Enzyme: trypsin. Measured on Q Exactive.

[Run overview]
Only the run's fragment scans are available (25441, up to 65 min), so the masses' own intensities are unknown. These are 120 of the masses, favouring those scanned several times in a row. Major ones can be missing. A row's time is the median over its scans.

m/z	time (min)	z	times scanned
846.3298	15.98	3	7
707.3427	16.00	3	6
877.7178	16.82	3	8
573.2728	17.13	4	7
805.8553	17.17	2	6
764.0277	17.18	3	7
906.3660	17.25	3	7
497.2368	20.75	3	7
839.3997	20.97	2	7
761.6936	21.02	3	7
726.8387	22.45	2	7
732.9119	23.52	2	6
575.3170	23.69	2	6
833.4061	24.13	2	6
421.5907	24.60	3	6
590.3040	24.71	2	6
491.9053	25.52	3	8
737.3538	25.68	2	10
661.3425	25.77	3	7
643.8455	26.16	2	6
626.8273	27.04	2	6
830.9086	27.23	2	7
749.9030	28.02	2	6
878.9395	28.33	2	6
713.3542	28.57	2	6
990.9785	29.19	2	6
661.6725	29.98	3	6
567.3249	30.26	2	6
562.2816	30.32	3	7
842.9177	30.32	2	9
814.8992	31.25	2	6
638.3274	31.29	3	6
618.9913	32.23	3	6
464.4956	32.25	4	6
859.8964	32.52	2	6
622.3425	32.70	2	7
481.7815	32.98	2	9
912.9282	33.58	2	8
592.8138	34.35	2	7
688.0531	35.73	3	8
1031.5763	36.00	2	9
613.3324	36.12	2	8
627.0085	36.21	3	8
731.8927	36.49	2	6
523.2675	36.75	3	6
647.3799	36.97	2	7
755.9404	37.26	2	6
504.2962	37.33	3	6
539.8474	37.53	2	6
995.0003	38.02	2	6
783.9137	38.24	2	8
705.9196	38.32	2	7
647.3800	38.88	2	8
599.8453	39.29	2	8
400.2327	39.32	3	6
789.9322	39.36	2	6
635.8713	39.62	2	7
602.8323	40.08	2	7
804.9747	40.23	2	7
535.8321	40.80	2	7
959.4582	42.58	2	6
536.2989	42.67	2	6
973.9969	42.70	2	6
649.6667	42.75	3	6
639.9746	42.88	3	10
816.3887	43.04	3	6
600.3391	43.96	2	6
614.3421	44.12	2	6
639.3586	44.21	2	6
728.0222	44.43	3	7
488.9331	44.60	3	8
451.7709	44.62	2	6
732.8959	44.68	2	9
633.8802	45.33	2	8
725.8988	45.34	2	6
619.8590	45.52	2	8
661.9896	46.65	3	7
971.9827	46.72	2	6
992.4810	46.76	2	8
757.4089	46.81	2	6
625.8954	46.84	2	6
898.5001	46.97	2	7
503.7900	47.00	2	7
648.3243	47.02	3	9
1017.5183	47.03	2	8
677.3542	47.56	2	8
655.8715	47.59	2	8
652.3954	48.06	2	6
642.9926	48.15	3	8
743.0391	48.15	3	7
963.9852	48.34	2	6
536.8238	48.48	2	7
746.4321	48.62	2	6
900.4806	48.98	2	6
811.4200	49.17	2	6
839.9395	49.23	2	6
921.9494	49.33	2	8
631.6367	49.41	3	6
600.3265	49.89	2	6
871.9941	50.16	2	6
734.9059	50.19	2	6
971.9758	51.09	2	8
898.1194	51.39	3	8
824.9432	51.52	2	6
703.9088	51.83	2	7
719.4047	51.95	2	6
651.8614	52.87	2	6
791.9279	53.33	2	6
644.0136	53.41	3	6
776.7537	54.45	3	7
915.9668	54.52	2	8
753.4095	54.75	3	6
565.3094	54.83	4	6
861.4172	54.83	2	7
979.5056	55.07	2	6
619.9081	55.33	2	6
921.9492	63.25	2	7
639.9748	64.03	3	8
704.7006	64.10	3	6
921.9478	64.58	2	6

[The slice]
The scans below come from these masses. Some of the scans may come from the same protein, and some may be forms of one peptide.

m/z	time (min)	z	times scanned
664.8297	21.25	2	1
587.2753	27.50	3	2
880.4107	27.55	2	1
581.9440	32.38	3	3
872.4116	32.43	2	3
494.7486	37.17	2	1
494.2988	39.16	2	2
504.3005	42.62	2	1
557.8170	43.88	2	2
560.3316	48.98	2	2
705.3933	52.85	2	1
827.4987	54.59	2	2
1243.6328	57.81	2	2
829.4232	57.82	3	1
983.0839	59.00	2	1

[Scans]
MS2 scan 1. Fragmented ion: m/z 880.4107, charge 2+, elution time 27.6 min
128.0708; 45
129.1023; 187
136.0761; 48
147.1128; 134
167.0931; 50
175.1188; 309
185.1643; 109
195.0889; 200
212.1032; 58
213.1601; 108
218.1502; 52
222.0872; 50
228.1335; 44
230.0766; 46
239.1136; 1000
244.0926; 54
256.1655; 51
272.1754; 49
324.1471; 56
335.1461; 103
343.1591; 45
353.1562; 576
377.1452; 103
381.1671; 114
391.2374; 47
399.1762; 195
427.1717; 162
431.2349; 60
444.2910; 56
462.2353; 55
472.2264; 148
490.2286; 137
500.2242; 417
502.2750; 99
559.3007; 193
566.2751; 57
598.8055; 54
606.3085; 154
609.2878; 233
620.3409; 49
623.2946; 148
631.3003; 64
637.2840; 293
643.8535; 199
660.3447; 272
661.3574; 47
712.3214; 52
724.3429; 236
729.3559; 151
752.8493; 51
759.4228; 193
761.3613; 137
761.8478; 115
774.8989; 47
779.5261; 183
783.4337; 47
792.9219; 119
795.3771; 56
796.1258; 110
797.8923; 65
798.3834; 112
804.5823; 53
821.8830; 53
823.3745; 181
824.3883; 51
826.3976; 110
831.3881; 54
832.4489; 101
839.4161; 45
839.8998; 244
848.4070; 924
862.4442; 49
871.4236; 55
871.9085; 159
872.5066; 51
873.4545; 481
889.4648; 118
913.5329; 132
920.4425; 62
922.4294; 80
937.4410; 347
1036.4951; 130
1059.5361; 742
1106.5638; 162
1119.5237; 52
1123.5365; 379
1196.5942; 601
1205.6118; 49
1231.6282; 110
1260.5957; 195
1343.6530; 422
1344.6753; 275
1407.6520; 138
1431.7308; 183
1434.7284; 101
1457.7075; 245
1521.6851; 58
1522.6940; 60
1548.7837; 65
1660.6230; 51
Peptide candidates: {"THNFHWNVTGPM[Oxidation]FR": "99%"}
Identified fragments:
m/z 239.11: b2
m/z 848.41: p-CH4SO++
m/z 1059.54: y9-CH4SO
m/z 1196.59: y10-CH4SO
m/z 353.16: b3
m/z 873.45: y8-CH4SO
m/z 500.22: b4
m/z 1123.54: y9
m/z 175.12: y1
m/z 637.28: b5
m/z 660.34: y6-CH4SO
m/z 1457.71: y12-CH4SO
m/z 724.34: y6
m/z 609.29: a5
m/z 1260.60: y10
m/z 399.18: int(HNF)
m/z 559.30: y5-CH4SO
m/z 729.36: y12-CH4SO++
m/z 623.29: y5
m/z 472.23: a4
m/z 1407.65: y11
m/z 761.36: y12++
m/z 335.15: b3-H2O
m/z 502.28: y4-CH4SO
m/z 1522.69: y12 13C
m/z 1521.69: y12
m/z 566.28: y4
m/z 1119.52: b9-H2O
m/z 752.85: y12-NH3++

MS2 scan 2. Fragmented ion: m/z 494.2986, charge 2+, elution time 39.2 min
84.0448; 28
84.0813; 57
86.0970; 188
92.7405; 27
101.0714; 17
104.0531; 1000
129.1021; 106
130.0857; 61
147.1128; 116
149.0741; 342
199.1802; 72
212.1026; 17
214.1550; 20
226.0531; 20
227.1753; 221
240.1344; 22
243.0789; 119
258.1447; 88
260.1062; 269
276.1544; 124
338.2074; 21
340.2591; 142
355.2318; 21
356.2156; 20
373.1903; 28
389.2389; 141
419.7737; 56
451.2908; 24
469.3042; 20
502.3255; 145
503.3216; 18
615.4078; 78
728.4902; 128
Peptide candidates: {"MQLILLEK": "99%"}
Identified fragments:
m/z 104.05: Imm-M
m/z 260.11: b2
m/z 227.18: int(LI)
m/z 86.10: Imm-L/I
m/z 502.33: y4
m/z 340.26: int(LIL)
m/z 389.24: y3
m/z 728.49: y6
m/z 276.15: y2
m/z 243.08: b2-NH3
m/z 147.11: y1
m/z 129.10: y1-H2O
m/z 258.14: y2-H2O
m/z 615.41: y5
m/z 199.18: int(LI-CO)
m/z 130.09: y1-NH3
m/z 84.08: Imm-K-NH3
m/z 419.77: y7-H2O++
m/z 373.19: b3
m/z 84.04: Imm-E-H2O
m/z 338.21: int(LLE-H2O)
m/z 355.23: int(QLI)
m/z 356.22: int(LLE)
m/z 469.30: int(ILLE)
m/z 101.07: Imm-Q

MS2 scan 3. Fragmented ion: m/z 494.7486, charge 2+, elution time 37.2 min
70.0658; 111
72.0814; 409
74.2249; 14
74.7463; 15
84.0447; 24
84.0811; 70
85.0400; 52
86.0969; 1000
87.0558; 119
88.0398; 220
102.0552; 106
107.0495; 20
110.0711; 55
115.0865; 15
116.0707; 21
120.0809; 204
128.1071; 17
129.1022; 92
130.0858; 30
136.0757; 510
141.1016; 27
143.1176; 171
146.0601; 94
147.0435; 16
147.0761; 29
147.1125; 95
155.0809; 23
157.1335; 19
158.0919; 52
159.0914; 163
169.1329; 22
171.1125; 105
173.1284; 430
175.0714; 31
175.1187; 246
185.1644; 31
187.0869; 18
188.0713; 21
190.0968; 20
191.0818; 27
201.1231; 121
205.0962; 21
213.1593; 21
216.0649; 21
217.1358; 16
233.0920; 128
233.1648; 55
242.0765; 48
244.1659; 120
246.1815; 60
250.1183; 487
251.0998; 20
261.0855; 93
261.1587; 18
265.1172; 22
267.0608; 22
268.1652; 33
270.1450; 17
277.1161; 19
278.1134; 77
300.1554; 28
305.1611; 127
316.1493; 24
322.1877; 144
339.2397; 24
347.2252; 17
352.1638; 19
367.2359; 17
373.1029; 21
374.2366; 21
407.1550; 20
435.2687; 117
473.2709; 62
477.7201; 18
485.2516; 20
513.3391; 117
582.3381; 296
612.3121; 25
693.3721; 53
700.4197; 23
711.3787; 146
Peptide candidates: {"NYEFIFR": "98%"}
Identified fragments:
m/z 86.10: Imm-L/I
m/z 136.08: Imm-Y
m/z 250.12: a2
m/z 582.34: y4
m/z 175.12: y1
m/z 120.08: Imm-F
m/z 711.38: y5
m/z 322.19: y2
m/z 305.16: y2-NH3
m/z 87.06: a1
m/z 435.27: y3
m/z 102.06: Imm-E
m/z 261.09: b2-NH3
m/z 278.11: b2
m/z 233.16: int(FI-CO)
m/z 693.37: y5-H2O
m/z 158.09: y1-NH3
m/z 84.04: Imm-E-H2O
m/z 407.16: b3
m/z 277.12: int(EF)
m/z 261.16: int(FI)

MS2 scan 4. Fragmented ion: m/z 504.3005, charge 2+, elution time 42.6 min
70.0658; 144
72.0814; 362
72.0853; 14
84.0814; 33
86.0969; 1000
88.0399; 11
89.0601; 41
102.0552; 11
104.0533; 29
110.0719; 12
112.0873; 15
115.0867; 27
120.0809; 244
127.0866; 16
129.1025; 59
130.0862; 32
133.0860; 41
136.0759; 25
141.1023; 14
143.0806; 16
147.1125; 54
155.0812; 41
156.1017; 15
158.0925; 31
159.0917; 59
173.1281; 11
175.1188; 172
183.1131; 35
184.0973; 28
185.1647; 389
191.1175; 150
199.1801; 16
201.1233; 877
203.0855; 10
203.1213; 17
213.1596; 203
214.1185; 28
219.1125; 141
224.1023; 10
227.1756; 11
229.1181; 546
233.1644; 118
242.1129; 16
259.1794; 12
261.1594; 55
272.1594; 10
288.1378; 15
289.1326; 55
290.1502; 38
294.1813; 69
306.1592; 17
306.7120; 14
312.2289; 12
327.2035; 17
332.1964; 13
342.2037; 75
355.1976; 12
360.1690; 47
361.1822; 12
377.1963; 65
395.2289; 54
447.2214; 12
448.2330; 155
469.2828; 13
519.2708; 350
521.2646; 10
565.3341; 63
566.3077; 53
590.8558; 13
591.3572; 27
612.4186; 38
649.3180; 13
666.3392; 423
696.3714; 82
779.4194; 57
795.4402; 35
Peptide candidates: {"VLVMGLTFK": "99%"}
Identified fragments:
m/z 86.10: Imm-L/I
m/z 185.16: a2
m/z 72.08: Imm-V
m/z 120.08: Imm-F
m/z 213.16: b2
m/z 696.37: y6
m/z 294.18: y2
m/z 565.33: y5
m/z 129.10: y1-H2O
m/z 395.23: y3
m/z 147.11: y1
m/z 795.44: y7
m/z 84.08: Imm-K-NH3
m/z 130.09: y1-NH3
m/z 104.05: Imm-M
m/z 288.14: int(VMG)
m/z 312.23: b3
m/z 272.16: int(GLT)

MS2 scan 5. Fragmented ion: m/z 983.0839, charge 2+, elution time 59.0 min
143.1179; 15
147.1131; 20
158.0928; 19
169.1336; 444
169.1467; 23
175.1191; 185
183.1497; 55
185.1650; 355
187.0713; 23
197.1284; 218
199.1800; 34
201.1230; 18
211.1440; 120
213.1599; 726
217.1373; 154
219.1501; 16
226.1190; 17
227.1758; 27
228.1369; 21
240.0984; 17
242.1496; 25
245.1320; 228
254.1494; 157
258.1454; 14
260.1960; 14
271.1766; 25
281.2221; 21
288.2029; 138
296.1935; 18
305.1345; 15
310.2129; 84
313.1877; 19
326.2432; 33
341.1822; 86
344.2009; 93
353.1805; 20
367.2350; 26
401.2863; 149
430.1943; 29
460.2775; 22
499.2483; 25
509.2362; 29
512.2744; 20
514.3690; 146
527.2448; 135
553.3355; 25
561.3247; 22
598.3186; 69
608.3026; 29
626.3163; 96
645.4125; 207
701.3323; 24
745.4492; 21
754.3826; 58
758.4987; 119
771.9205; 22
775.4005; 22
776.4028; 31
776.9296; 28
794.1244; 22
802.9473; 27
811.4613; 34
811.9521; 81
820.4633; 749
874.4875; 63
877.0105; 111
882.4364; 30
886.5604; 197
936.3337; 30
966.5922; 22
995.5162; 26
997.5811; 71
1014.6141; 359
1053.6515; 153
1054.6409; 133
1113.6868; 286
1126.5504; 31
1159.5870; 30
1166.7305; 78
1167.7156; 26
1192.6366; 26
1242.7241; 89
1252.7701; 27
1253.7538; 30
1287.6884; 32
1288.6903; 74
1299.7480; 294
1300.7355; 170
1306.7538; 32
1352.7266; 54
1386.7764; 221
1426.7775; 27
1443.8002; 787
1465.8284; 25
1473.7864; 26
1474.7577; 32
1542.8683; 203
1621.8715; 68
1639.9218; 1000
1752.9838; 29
Peptide candidates: {"LVIPVGSGEVQQLMLIIR": "99%"}
Identified fragments:
m/z 1639.92: y15
m/z 1443.80: y13
m/z 820.46: y15++
m/z 213.16: b2
m/z 169.13: int(PV-CO)
m/z 1014.61: y8
m/z 185.17: a2
m/z 1299.75: y11
m/z 1113.69: y9
m/z 245.13: int(LM)
m/z 1386.78: y12
m/z 197.13: int(PV)
m/z 645.41: y5
m/z 1542.87: y14
m/z 886.56: y7
m/z 175.12: y1
m/z 254.15: int(PVG)
m/z 217.14: int(LM-CO)
m/z 401.29: y3
m/z 514.37: y4
m/z 288.20: y2
m/z 527.24: int(PVGSGE)
m/z 211.14: int(IP)
m/z 758.50: y6
m/z 877.01: y16++
m/z 1242.72: y10
m/z 341.18: int(PVGS)
m/z 310.21: int(VIP)
m/z 811.95: y15-NH3++
m/z 997.58: y8-NH3
m/z 183.15: int(IP-CO)
m/z 811.46: y15-H2O++
m/z 199.18: int(LI-CO)
m/z 326.24: b3
m/z 227.18: int(LI)
m/z 1426.78: y13-NH3
m/z 367.24: int(IPVG)
m/z 271.18: y2-NH3
m/z 242.15: int(QL)
m/z 187.07: int(GE)
m/z 158.09: y1-NH3

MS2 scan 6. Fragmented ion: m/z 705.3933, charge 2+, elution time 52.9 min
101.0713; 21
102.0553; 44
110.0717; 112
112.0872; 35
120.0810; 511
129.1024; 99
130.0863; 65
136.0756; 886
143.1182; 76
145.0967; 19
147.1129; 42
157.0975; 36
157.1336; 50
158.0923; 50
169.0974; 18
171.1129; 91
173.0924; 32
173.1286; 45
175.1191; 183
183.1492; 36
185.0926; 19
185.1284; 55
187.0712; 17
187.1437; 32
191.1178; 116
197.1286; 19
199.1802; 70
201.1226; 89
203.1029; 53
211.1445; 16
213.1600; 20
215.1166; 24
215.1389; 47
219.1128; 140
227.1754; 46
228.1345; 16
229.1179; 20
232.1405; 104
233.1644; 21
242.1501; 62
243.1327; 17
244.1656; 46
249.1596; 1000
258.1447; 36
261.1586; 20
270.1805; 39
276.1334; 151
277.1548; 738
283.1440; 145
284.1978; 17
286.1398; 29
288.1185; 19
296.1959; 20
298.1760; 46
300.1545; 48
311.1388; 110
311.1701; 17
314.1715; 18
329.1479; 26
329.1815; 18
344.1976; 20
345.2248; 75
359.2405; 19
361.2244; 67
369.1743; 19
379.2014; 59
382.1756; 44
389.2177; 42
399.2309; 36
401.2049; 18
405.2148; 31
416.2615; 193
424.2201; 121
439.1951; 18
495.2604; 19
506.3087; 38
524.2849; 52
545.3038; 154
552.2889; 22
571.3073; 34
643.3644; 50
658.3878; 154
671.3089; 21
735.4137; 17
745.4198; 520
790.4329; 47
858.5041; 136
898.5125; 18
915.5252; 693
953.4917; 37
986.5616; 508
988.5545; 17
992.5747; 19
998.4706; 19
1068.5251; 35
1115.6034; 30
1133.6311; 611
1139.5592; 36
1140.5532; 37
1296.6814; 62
Peptide candidates: {"IYFAGLSLEALGR": "99%"}
Identified fragments:
m/z 249.16: a2
m/z 136.08: Imm-Y
m/z 277.15: b2
m/z 915.53: y9
m/z 1133.63: y11
m/z 745.42: y7
m/z 120.08: Imm-F
m/z 986.56: y10
m/z 416.26: y4
m/z 175.12: y1
m/z 545.30: y5
m/z 658.39: y6
m/z 276.13: int(FAG)
m/z 283.14: int(YF-CO)
m/z 219.11: int(FA)
m/z 858.50: y8
m/z 424.22: b3
m/z 191.12: int(FA-CO)
m/z 311.14: int(YF)
m/z 232.14: y2
m/z 171.11: int(GL)
m/z 201.12: int(LS)
m/z 143.12: int(GL-CO)
m/z 345.22: y3
m/z 242.15: int(AGL)
m/z 185.13: int(AL)
m/z 157.13: int(AL-CO)
m/z 158.09: y1-NH3
m/z 215.14: int(LE-CO)
m/z 173.13: int(LS-CO)
m/z 382.18: int(YFA)
m/z 102.06: Imm-E
m/z 389.22: int(FAGL)
m/z 258.14: int(GLS)
m/z 399.23: y4-NH3
m/z 112.09: Imm-R-NH3
m/z 215.12: y2-NH3
m/z 495.26: b4
m/z 329.18: int(AGLS)
m/z 401.20: int(SLEA)
m/z 439.20: int(YFAG)
m/z 314.17: int(LEA)
m/z 243.13: int(LE)

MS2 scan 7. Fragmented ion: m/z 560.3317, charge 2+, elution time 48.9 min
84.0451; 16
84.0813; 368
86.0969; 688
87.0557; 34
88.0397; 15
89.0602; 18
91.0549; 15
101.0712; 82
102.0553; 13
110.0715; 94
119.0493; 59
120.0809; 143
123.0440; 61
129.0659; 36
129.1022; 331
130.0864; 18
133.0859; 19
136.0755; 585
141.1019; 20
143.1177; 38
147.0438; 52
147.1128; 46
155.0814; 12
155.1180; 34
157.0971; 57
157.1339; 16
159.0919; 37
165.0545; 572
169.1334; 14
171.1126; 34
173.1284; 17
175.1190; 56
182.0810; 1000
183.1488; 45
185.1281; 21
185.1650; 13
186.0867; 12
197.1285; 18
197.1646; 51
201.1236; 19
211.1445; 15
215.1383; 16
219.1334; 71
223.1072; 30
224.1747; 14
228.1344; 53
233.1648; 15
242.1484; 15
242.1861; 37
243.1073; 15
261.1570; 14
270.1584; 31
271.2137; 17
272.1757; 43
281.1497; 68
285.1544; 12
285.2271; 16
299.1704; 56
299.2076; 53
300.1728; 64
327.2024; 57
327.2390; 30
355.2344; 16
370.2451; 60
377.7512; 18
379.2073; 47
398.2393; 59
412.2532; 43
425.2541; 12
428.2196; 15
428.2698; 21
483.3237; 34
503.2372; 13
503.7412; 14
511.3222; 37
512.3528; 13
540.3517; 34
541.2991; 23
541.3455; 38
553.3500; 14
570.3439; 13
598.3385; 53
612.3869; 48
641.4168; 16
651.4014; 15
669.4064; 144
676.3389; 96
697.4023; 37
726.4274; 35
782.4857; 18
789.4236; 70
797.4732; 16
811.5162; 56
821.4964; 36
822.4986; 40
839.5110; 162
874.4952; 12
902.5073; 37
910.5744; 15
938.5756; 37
Peptide candidates: {"KIWLAGLGVY": "99%"}
Identified fragments:
m/z 182.08: y1
m/z 86.10: Imm-L/I
m/z 136.08: Imm-Y
m/z 84.08: Imm-K-NH3
m/z 129.10: int(GV-CO)
m/z 839.51: b8
m/z 669.41: b6
m/z 101.07: int(AG-CO)
m/z 281.15: y2
m/z 300.17: int(IW)
m/z 327.20: int(GLGV)
m/z 157.10: int(GV)
m/z 811.52: a8
m/z 299.17: int(AGLG)
m/z 228.13: int(GLG)
m/z 612.39: b5
m/z 272.18: int(IW-CO)
m/z 541.35: b4
m/z 143.12: int(GL-CO)
m/z 159.09: Imm-W
m/z 938.58: b9
m/z 242.19: b2
m/z 129.07: int(AG)
m/z 821.50: b8-H2O
m/z 171.11: int(GL)
m/z 185.13: int(LA)
m/z 428.27: b3
m/z 782.49: b7
m/z 355.23: int(LAGL)
m/z 157.13: int(LA-CO)
m/z 641.42: a6
m/z 651.40: b6-H2O
m/z 242.15: int(LAG)
m/z 224.17: b2-H2O

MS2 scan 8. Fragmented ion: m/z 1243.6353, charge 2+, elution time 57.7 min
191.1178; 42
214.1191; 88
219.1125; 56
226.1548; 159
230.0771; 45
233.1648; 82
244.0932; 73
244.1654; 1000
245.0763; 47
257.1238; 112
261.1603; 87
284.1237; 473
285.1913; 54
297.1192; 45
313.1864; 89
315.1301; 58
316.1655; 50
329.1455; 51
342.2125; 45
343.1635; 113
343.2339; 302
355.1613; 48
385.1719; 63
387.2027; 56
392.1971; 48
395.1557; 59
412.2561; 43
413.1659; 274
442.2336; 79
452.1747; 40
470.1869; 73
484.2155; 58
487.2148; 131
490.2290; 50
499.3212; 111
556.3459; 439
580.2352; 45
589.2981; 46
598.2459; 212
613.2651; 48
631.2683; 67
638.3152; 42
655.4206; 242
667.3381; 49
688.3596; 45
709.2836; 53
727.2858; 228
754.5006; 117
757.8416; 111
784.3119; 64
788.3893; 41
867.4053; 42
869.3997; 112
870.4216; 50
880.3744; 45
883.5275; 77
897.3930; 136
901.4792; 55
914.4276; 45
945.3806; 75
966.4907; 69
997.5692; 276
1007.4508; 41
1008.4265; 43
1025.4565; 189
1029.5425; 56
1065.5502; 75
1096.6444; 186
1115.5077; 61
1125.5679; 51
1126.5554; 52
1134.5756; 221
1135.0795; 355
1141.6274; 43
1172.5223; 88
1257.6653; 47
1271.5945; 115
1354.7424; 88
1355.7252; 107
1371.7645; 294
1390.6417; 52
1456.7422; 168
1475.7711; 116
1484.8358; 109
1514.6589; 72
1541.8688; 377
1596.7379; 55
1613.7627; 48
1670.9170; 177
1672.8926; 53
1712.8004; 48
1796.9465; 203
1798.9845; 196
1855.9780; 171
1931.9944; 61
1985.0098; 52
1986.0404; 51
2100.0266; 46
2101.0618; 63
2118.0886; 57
Peptide candidates: {"FAPADEGQEGLQFVNEVVGGVVPK": "99%"}
Identified fragments:
m/z 244.17: y2
m/z 284.12: int(PAD)
m/z 556.35: y6
m/z 1541.87: y15
m/z 1135.08: y22++ 13C
m/z 343.23: y3
m/z 1371.76: y13
m/z 997.57: y10
m/z 413.17: int(PADE)
m/z 655.42: y7
m/z 1134.58: y22++
m/z 598.25: int(PADEGQ)
m/z 1798.98: y17
m/z 1096.64: y11
m/z 1670.92: y16
m/z 1855.98: y18
m/z 226.15: y2-H2O
m/z 343.16: int(VNE)
m/z 499.32: y5
m/z 1484.84: y14
m/z 313.19: int(VVGG)
m/z 214.12: int(VN)
m/z 1354.74: y13-NH3
m/z 883.53: y9
m/z 945.38: b9
m/z 244.09: int(NE)
m/z 470.19: int(PADEG)
m/z 631.27: b6
m/z 1115.51: b11
m/z 484.22: b5-H2O
m/z 315.13: int(EGQ)
m/z 387.20: b4
m/z 219.11: b2
m/z 1985.01: y19
m/z 1390.64: b13
m/z 1125.57: y22-H2O++
m/z 316.17: b3
m/z 490.23: int(FVNE)
m/z 355.16: int(APAD)
m/z 613.27: b6-H2O
m/z 245.08: int(DE)
m/z 2100.03: y20
m/z 297.12: int(EGQ-H2O)
m/z 191.12: a2

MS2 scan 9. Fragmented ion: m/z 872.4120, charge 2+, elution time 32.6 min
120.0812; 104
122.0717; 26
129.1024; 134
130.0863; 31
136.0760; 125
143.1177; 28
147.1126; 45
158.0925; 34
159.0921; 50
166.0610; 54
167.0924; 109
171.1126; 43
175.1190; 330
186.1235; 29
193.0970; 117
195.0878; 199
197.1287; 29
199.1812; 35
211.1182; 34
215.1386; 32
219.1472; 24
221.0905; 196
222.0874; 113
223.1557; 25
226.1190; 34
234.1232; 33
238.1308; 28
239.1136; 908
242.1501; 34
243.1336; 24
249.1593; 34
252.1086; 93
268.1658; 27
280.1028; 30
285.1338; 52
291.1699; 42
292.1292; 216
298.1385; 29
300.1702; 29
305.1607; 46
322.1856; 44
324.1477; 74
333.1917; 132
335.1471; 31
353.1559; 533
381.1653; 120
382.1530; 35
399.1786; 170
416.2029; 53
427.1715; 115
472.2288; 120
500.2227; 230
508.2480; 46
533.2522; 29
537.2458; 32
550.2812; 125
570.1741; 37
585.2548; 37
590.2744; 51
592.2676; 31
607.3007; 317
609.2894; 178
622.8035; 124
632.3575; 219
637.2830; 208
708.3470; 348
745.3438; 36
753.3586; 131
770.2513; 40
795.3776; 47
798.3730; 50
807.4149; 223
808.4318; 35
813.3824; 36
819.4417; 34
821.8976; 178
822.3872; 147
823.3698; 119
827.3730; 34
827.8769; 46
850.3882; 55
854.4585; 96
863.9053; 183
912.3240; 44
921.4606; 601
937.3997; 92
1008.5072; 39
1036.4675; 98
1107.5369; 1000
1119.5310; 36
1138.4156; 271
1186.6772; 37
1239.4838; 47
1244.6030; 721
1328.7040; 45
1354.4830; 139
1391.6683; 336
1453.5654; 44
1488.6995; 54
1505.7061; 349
Relative to scan 1, the neutral mass is about 16.00 Da lighter. The peaks in common include scan 1's b2, b3, b4, b5 and y1. Moved by the same mass: scan 1's y4 to 550.28, y5 to 607.30, y6 to 708.35, y9 to 1107.54, y10 to 1244.60.
Peptide candidates: {"THNFHWNVTGPMFR": "99%"}
Identified fragments:
m/z 1107.54: y9
m/z 239.11: b2
m/z 1244.60: y10
m/z 921.46: y8
m/z 353.16: b3
m/z 1505.71: y12
m/z 708.35: y6
m/z 1391.67: y11
m/z 175.12: y1
m/z 607.30: y5
m/z 500.22: b4
m/z 807.41: y7
m/z 637.28: b5
m/z 863.91: p-NH3++
m/z 609.29: a5
m/z 821.90: y13++
m/z 399.18: int(HNF)
m/z 753.36: y12++
m/z 550.28: y4
m/z 622.80: y10++
m/z 472.23: a4
m/z 823.37: b6
m/z 120.08: Imm-F
m/z 1036.47: b8
m/z 252.11: int(HN)
m/z 937.40: b7
m/z 324.15: int(HW)
m/z 1488.70: y12-NH3
m/z 285.13: int(FH)
m/z 590.27: y5-NH3
m/z 159.09: Imm-W
m/z 305.16: y2-NH3
m/z 322.19: y2
m/z 585.25: int(NFHW)
m/z 813.38: y13-NH3++
m/z 158.09: y1-NH3
m/z 211.12: a2
m/z 335.15: b3-H2O
m/z 533.25: y4-NH3

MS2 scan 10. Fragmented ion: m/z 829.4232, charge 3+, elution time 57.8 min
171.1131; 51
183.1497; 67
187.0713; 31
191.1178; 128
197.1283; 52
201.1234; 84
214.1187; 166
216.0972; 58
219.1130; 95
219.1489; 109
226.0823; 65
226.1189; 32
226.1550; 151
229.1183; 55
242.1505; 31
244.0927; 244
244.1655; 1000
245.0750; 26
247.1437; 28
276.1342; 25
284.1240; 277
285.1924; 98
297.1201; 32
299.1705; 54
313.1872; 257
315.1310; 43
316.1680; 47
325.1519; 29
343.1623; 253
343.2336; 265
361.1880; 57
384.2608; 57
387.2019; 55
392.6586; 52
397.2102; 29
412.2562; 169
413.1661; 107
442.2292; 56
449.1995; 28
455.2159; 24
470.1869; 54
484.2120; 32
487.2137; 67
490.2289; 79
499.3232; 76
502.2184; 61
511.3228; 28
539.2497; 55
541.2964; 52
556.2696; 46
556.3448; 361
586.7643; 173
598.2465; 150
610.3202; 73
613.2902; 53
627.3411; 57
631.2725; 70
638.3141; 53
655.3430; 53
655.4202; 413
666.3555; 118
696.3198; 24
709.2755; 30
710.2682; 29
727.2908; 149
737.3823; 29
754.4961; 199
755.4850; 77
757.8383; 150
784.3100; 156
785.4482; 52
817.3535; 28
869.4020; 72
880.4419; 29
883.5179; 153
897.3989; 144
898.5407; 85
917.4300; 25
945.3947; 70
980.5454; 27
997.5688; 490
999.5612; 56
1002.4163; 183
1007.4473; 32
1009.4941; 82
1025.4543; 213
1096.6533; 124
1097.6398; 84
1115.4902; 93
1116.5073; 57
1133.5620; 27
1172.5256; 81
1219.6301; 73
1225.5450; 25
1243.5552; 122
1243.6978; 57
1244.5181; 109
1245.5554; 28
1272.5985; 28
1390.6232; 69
Same neutral mass as scan 8, at another charge and at about the same time. Recurring here: scan 8's b13, y2, y3, y5, y6, y7, y9 and y10.
Peptide candidates: {"FAPADEGQEGLQFVNEVVGGVVPK": "99%"}
Identified fragments:
m/z 244.17: y2
m/z 997.57: y10
m/z 655.42: y7
m/z 556.34: y6
m/z 284.12: int(PAD)
m/z 343.23: y3
m/z 313.19: int(VVGG)
m/z 343.16: int(VNE)
m/z 244.09: int(NE)
m/z 1002.42: b10
m/z 214.12: int(VN)
m/z 883.52: y9
m/z 226.16: y2-H2O
m/z 598.25: int(PADEGQ)
m/z 191.12: a2
m/z 1243.56: b12
m/z 219.15: int(FV-CO)
m/z 413.17: int(PADE)
m/z 219.11: b2
m/z 1115.49: b11
m/z 201.12: int(EV-CO)
m/z 490.23: int(FVNE)
m/z 499.32: y5
m/z 631.27: b6
m/z 945.39: b9
m/z 1390.62: b13
m/z 226.08: int(NE-H2O)
m/z 216.10: int(NE-CO)
m/z 361.19: int(FVN)
m/z 1243.70: y12
m/z 442.23: int(VNEV)
m/z 229.12: int(EV)
m/z 387.20: b4
m/z 299.17: int(GLQ)
m/z 470.19: int(PADEG)
m/z 197.13: int(VP)
m/z 171.11: int(GL)
m/z 316.17: b3
m/z 315.13: int(EGQ)
m/z 297.12: int(EGQ-H2O)
m/z 242.15: int(LQ)
m/z 187.07: int(AD)
m/z 325.15: int(VNE-H2O)
m/z 247.14: int(FV)
m/z 980.55: y10-NH3
m/z 245.08: int(DE)
m/z 276.13: int(QF)
m/z 1225.55: b12-H2O

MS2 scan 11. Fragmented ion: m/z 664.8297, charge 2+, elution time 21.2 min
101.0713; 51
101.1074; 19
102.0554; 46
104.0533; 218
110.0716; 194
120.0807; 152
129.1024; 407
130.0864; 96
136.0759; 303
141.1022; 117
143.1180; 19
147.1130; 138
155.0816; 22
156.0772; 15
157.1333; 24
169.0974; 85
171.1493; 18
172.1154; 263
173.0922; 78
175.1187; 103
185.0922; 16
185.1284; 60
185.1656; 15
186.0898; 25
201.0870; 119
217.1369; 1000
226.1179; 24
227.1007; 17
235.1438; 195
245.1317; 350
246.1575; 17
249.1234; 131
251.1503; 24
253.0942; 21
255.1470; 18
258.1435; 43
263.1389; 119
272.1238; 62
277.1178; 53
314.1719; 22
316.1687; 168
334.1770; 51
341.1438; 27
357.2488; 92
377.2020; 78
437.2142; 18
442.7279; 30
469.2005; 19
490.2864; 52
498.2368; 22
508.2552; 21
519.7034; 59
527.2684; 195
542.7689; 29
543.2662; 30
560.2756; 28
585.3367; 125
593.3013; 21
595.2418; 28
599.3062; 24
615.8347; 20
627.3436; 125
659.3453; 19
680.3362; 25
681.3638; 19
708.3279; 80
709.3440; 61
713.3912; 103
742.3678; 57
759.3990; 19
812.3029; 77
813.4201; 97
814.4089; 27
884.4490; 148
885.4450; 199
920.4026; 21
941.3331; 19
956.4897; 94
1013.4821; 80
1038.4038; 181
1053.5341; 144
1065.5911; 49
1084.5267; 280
Peptide candidates: {"MLAEAADHLTEK": "99%"}
Identified fragments:
m/z 217.14: a2
m/z 129.10: y1-H2O
m/z 245.13: b2
m/z 1084.53: y10
m/z 104.05: Imm-M
m/z 110.07: Imm-H
m/z 316.17: b3
m/z 884.45: y8
m/z 147.11: y1
m/z 627.34: y5
m/z 201.09: int(AE)
m/z 813.42: y7
m/z 130.09: y1-NH3
m/z 1013.48: y9
m/z 377.20: y3
m/z 173.09: int(AE-CO)
m/z 272.12: int(AEA)
m/z 185.13: int(LA)
m/z 742.37: y6
m/z 490.29: y4
m/z 102.06: Imm-E
m/z 258.14: y2-H2O
m/z 543.27: y10++ 13C
m/z 442.73: y8++
m/z 542.77: y10++
m/z 157.13: int(LA-CO)
m/z 251.15: int(HL)
m/z 599.31: y11++
m/z 498.24: b5-H2O
m/z 314.17: int(LAE)
m/z 253.09: int(DH)
m/z 101.11: Imm-K
m/z 437.21: int(ADHL)
Likely interfering peptide: FEPAGDQPEAIR, 2+, precursor 665.33. Ions: y1 175.12, b2 277.12, y5 585.34, y6 713.39, y8 885.45, y10 1053.53

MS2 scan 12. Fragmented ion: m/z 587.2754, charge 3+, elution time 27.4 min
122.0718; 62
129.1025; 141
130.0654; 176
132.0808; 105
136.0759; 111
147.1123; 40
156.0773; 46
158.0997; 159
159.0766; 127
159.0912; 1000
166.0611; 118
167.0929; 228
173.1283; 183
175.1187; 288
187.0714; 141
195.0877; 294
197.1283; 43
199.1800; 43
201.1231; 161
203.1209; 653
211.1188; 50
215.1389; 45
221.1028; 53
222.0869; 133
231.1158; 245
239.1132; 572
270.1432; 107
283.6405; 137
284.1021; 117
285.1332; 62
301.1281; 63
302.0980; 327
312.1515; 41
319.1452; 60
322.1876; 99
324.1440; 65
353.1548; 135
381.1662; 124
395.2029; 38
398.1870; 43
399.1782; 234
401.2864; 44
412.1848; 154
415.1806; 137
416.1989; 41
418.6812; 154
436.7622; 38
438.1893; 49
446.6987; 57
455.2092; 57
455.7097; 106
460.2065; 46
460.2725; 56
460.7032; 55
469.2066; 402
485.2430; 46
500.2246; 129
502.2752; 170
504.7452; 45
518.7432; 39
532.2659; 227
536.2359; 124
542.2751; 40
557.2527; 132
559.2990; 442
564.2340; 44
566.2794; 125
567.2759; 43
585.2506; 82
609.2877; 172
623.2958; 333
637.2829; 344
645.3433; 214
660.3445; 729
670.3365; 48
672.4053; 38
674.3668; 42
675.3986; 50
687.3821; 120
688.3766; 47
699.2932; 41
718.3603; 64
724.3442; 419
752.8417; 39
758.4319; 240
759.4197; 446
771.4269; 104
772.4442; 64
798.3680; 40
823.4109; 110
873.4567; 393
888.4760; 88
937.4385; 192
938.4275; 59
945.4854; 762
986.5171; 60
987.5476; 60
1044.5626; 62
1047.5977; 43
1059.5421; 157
The same neutral mass as scan 1, in a different charge state and at about the same time. Recurring here: scan 1's b2, b3, b4, b5, y1, y4, y5 and y6.
Peptide candidates: {"THNFHWNVTGPM[Oxidation]FR": "99%"}
Identified fragments:
m/z 159.09: Imm-W
m/z 660.34: y6-CH4SO
m/z 239.11: b2
m/z 559.30: y5-CH4SO
m/z 724.34: y6
m/z 469.21: b7++
m/z 873.46: y8-CH4SO
m/z 637.28: b5
m/z 623.30: y5
m/z 175.12: y1
m/z 399.18: int(HNF)
m/z 609.29: a5
m/z 502.28: y4-CH4SO
m/z 1059.54: y9-CH4SO
m/z 412.18: b6++
m/z 283.64: y4++
m/z 353.15: b3
m/z 500.22: b4
m/z 566.28: y4
m/z 536.24: int(HNFH)
m/z 823.41: y7
m/z 322.19: y2
m/z 319.15: b5++
m/z 221.10: b2-H2O
m/z 211.12: a2
m/z 438.19: int(HWN)
m/z 312.15: y5++
m/z 752.84: y12-NH3++
m/z 518.74: b8++

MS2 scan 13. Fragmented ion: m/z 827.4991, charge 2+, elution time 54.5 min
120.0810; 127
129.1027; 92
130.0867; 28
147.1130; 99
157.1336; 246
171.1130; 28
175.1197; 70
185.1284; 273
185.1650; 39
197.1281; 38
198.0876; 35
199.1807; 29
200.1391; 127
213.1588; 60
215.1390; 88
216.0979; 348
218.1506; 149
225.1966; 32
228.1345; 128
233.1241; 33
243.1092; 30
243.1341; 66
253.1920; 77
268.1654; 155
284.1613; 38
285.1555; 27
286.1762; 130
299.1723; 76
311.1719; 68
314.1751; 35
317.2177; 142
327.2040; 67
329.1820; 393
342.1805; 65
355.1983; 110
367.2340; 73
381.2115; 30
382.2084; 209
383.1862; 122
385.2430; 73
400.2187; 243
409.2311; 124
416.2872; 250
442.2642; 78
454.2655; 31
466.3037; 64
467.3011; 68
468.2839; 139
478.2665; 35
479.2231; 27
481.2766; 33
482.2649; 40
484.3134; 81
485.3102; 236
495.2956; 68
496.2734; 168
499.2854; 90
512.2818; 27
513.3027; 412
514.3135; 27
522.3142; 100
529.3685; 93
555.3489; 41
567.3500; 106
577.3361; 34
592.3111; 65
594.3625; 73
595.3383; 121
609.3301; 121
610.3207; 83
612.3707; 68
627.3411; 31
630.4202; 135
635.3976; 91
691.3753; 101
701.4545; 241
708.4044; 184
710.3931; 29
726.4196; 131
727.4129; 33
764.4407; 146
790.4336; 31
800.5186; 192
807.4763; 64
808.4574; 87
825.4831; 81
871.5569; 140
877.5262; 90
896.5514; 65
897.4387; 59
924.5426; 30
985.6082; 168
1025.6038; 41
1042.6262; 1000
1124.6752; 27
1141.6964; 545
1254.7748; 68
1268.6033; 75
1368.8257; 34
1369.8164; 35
Peptide candidates: {"ALTNLVGNAVATIVVAK": "99%"}
Identified fragments:
m/z 1042.63: y11
m/z 1141.70: y12
m/z 513.30: b5
m/z 329.18: int(LTN)
m/z 216.10: int(TN)
m/z 185.13: b2
m/z 416.29: y4
m/z 157.13: a2
m/z 400.22: b4
m/z 701.45: y7
m/z 485.31: a5
m/z 382.21: b4-H2O
m/z 800.52: y8
m/z 985.61: y10
m/z 496.27: b5-NH3
m/z 268.17: b3-H2O
m/z 218.15: y2
m/z 317.22: y3
m/z 871.56: y9
m/z 630.42: y6
m/z 286.18: b3
m/z 228.13: int(NL)
m/z 200.14: y2-H2O
m/z 595.34: b6-NH3
m/z 147.11: y1
m/z 529.37: y5
m/z 129.10: y1-H2O
m/z 215.14: int(LT)
m/z 442.26: int(LTNL)
m/z 594.36: b6-H2O
m/z 385.24: int(VATI)
m/z 311.17: int(LTN-H2O)
m/z 495.30: b5-H2O
m/z 612.37: b6
m/z 1254.77: y13
m/z 327.20: int(NLV)
m/z 213.16: int(LV)
m/z 1025.60: y11-NH3
m/z 185.17: int(LV-CO)
m/z 197.13: int(LT-H2O)
m/z 198.09: int(TN-H2O)
m/z 1368.83: y14
m/z 243.11: int(GNA)
m/z 130.09: y1-NH3
m/z 171.11: int(AV)
m/z 1124.68: y12-NH3
m/z 285.16: int(NAV)

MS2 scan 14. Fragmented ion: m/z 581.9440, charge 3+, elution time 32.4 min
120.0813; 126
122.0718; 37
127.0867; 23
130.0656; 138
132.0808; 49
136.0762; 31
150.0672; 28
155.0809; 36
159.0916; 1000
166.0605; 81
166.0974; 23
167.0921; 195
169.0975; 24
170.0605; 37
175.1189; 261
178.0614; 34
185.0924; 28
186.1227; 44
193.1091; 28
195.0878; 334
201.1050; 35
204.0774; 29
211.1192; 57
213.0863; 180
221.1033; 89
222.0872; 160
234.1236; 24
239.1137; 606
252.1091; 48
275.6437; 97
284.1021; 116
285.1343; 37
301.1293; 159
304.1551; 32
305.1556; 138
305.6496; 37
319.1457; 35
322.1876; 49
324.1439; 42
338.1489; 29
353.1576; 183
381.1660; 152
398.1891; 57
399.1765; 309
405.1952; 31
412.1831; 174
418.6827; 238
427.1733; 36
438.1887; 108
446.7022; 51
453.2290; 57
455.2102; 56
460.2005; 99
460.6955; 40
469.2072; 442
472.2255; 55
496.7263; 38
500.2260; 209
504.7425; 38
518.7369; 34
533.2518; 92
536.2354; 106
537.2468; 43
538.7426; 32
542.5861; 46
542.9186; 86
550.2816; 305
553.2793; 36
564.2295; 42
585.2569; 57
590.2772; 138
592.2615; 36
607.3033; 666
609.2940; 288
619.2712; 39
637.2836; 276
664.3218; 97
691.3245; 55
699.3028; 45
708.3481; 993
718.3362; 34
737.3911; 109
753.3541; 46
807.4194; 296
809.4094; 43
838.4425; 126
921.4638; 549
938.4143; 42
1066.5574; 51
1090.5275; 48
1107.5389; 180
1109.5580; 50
Same neutral mass as scan 9, at another charge and at about the same time. Recurring here: scan 9's y2, y4, y5, y6, y7, y8, y9 and y12++.
Peptide candidates: {"THNFHWNVTGPMFR": "99%"}
Identified fragments:
m/z 159.09: Imm-W
m/z 708.35: y6
m/z 607.30: y5
m/z 239.11: b2
m/z 921.46: y8
m/z 469.21: b7++
m/z 399.18: int(HNF)
m/z 550.28: y4
m/z 807.42: y7
m/z 609.29: a5
m/z 637.28: b5
m/z 175.12: y1
m/z 500.23: b4
m/z 353.16: b3
m/z 1107.54: y9
m/z 412.18: b6++
m/z 301.13: int(WN)
m/z 590.28: y5-NH3
m/z 120.08: Imm-F
m/z 438.19: int(HWN)
m/z 536.24: int(HNFH)
m/z 460.20: b7-H2O++
m/z 275.64: y4++
m/z 533.25: y4-NH3
m/z 221.10: b2-H2O
m/z 211.12: a2
m/z 585.26: int(NFHW)
m/z 453.23: y3
m/z 691.32: y6-NH3
m/z 322.19: y2
m/z 252.11: int(HN)
m/z 753.35: y12++
m/z 324.14: int(HW)
m/z 460.70: b7-NH3++
m/z 619.27: b5-H2O
m/z 285.13: int(FH)
m/z 155.08: int(GP)
m/z 319.15: b5++
m/z 518.74: b8++
m/z 304.16: y5++
m/z 127.09: int(GP-CO)

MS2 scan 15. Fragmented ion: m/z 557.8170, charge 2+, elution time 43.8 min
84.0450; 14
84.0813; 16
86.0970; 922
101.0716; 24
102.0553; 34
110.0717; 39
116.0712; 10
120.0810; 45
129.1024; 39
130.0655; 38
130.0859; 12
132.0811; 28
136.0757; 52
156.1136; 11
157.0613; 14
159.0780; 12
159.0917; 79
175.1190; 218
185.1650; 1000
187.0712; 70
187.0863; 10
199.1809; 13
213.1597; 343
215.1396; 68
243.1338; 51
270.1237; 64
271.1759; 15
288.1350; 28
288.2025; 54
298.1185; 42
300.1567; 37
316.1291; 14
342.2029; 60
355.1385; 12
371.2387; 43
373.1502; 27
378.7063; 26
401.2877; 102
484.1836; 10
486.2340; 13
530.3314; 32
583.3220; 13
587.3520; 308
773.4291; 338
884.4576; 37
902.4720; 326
Peptide candidates: {"VIEWGELIR": "99%"}
Identified fragments:
m/z 185.17: a2
m/z 86.10: Imm-L/I
m/z 213.16: b2
m/z 773.43: y6
m/z 902.47: y7
m/z 587.35: y5
m/z 175.12: y1
m/z 401.29: y3
m/z 159.09: Imm-W
m/z 187.07: int(GE)
m/z 215.14: int(IE-CO)
m/z 342.20: b3
m/z 288.20: y2
m/z 243.13: int(IE)
m/z 298.12: int(EW-H2O)
m/z 884.46: y7-H2O
m/z 300.16: int(GEL)
m/z 102.06: Imm-E
m/z 530.33: y4
m/z 288.14: int(EW-CO)
m/z 373.15: int(EWG)
m/z 378.71: y6-NH3++
m/z 271.18: y2-NH3
m/z 84.05: Imm-E-H2O
m/z 316.13: int(EW)
m/z 486.23: int(IEWG)
m/z 159.08: int(GE-CO)
m/z 355.14: int(EWG-H2O)

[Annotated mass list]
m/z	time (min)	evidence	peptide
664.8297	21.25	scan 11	MLAEAADHLTEK
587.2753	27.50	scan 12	THNFHWNVTGPM[Oxidation]FR
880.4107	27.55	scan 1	THNFHWNVTGPM[Oxidation]FR
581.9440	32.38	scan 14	THNFHWNVTGPMFR
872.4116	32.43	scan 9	THNFHWNVTGPMFR
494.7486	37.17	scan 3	NYEFIFR
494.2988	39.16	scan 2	MQLILLEK
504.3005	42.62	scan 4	VLVMGLTFK
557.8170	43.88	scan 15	VIEWGELIR
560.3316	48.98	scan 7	KIWLAGLGVY
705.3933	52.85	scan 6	IYFAGLSLEALGR
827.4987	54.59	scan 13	ALTNLVGNAVATIVVAK
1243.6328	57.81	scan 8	FAPADEGQEGLQFVNEVVGGVVPK
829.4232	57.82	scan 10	FAPADEGQEGLQFVNEVVGGVVPK
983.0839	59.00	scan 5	LVIPVGSGEVQQLMLIIR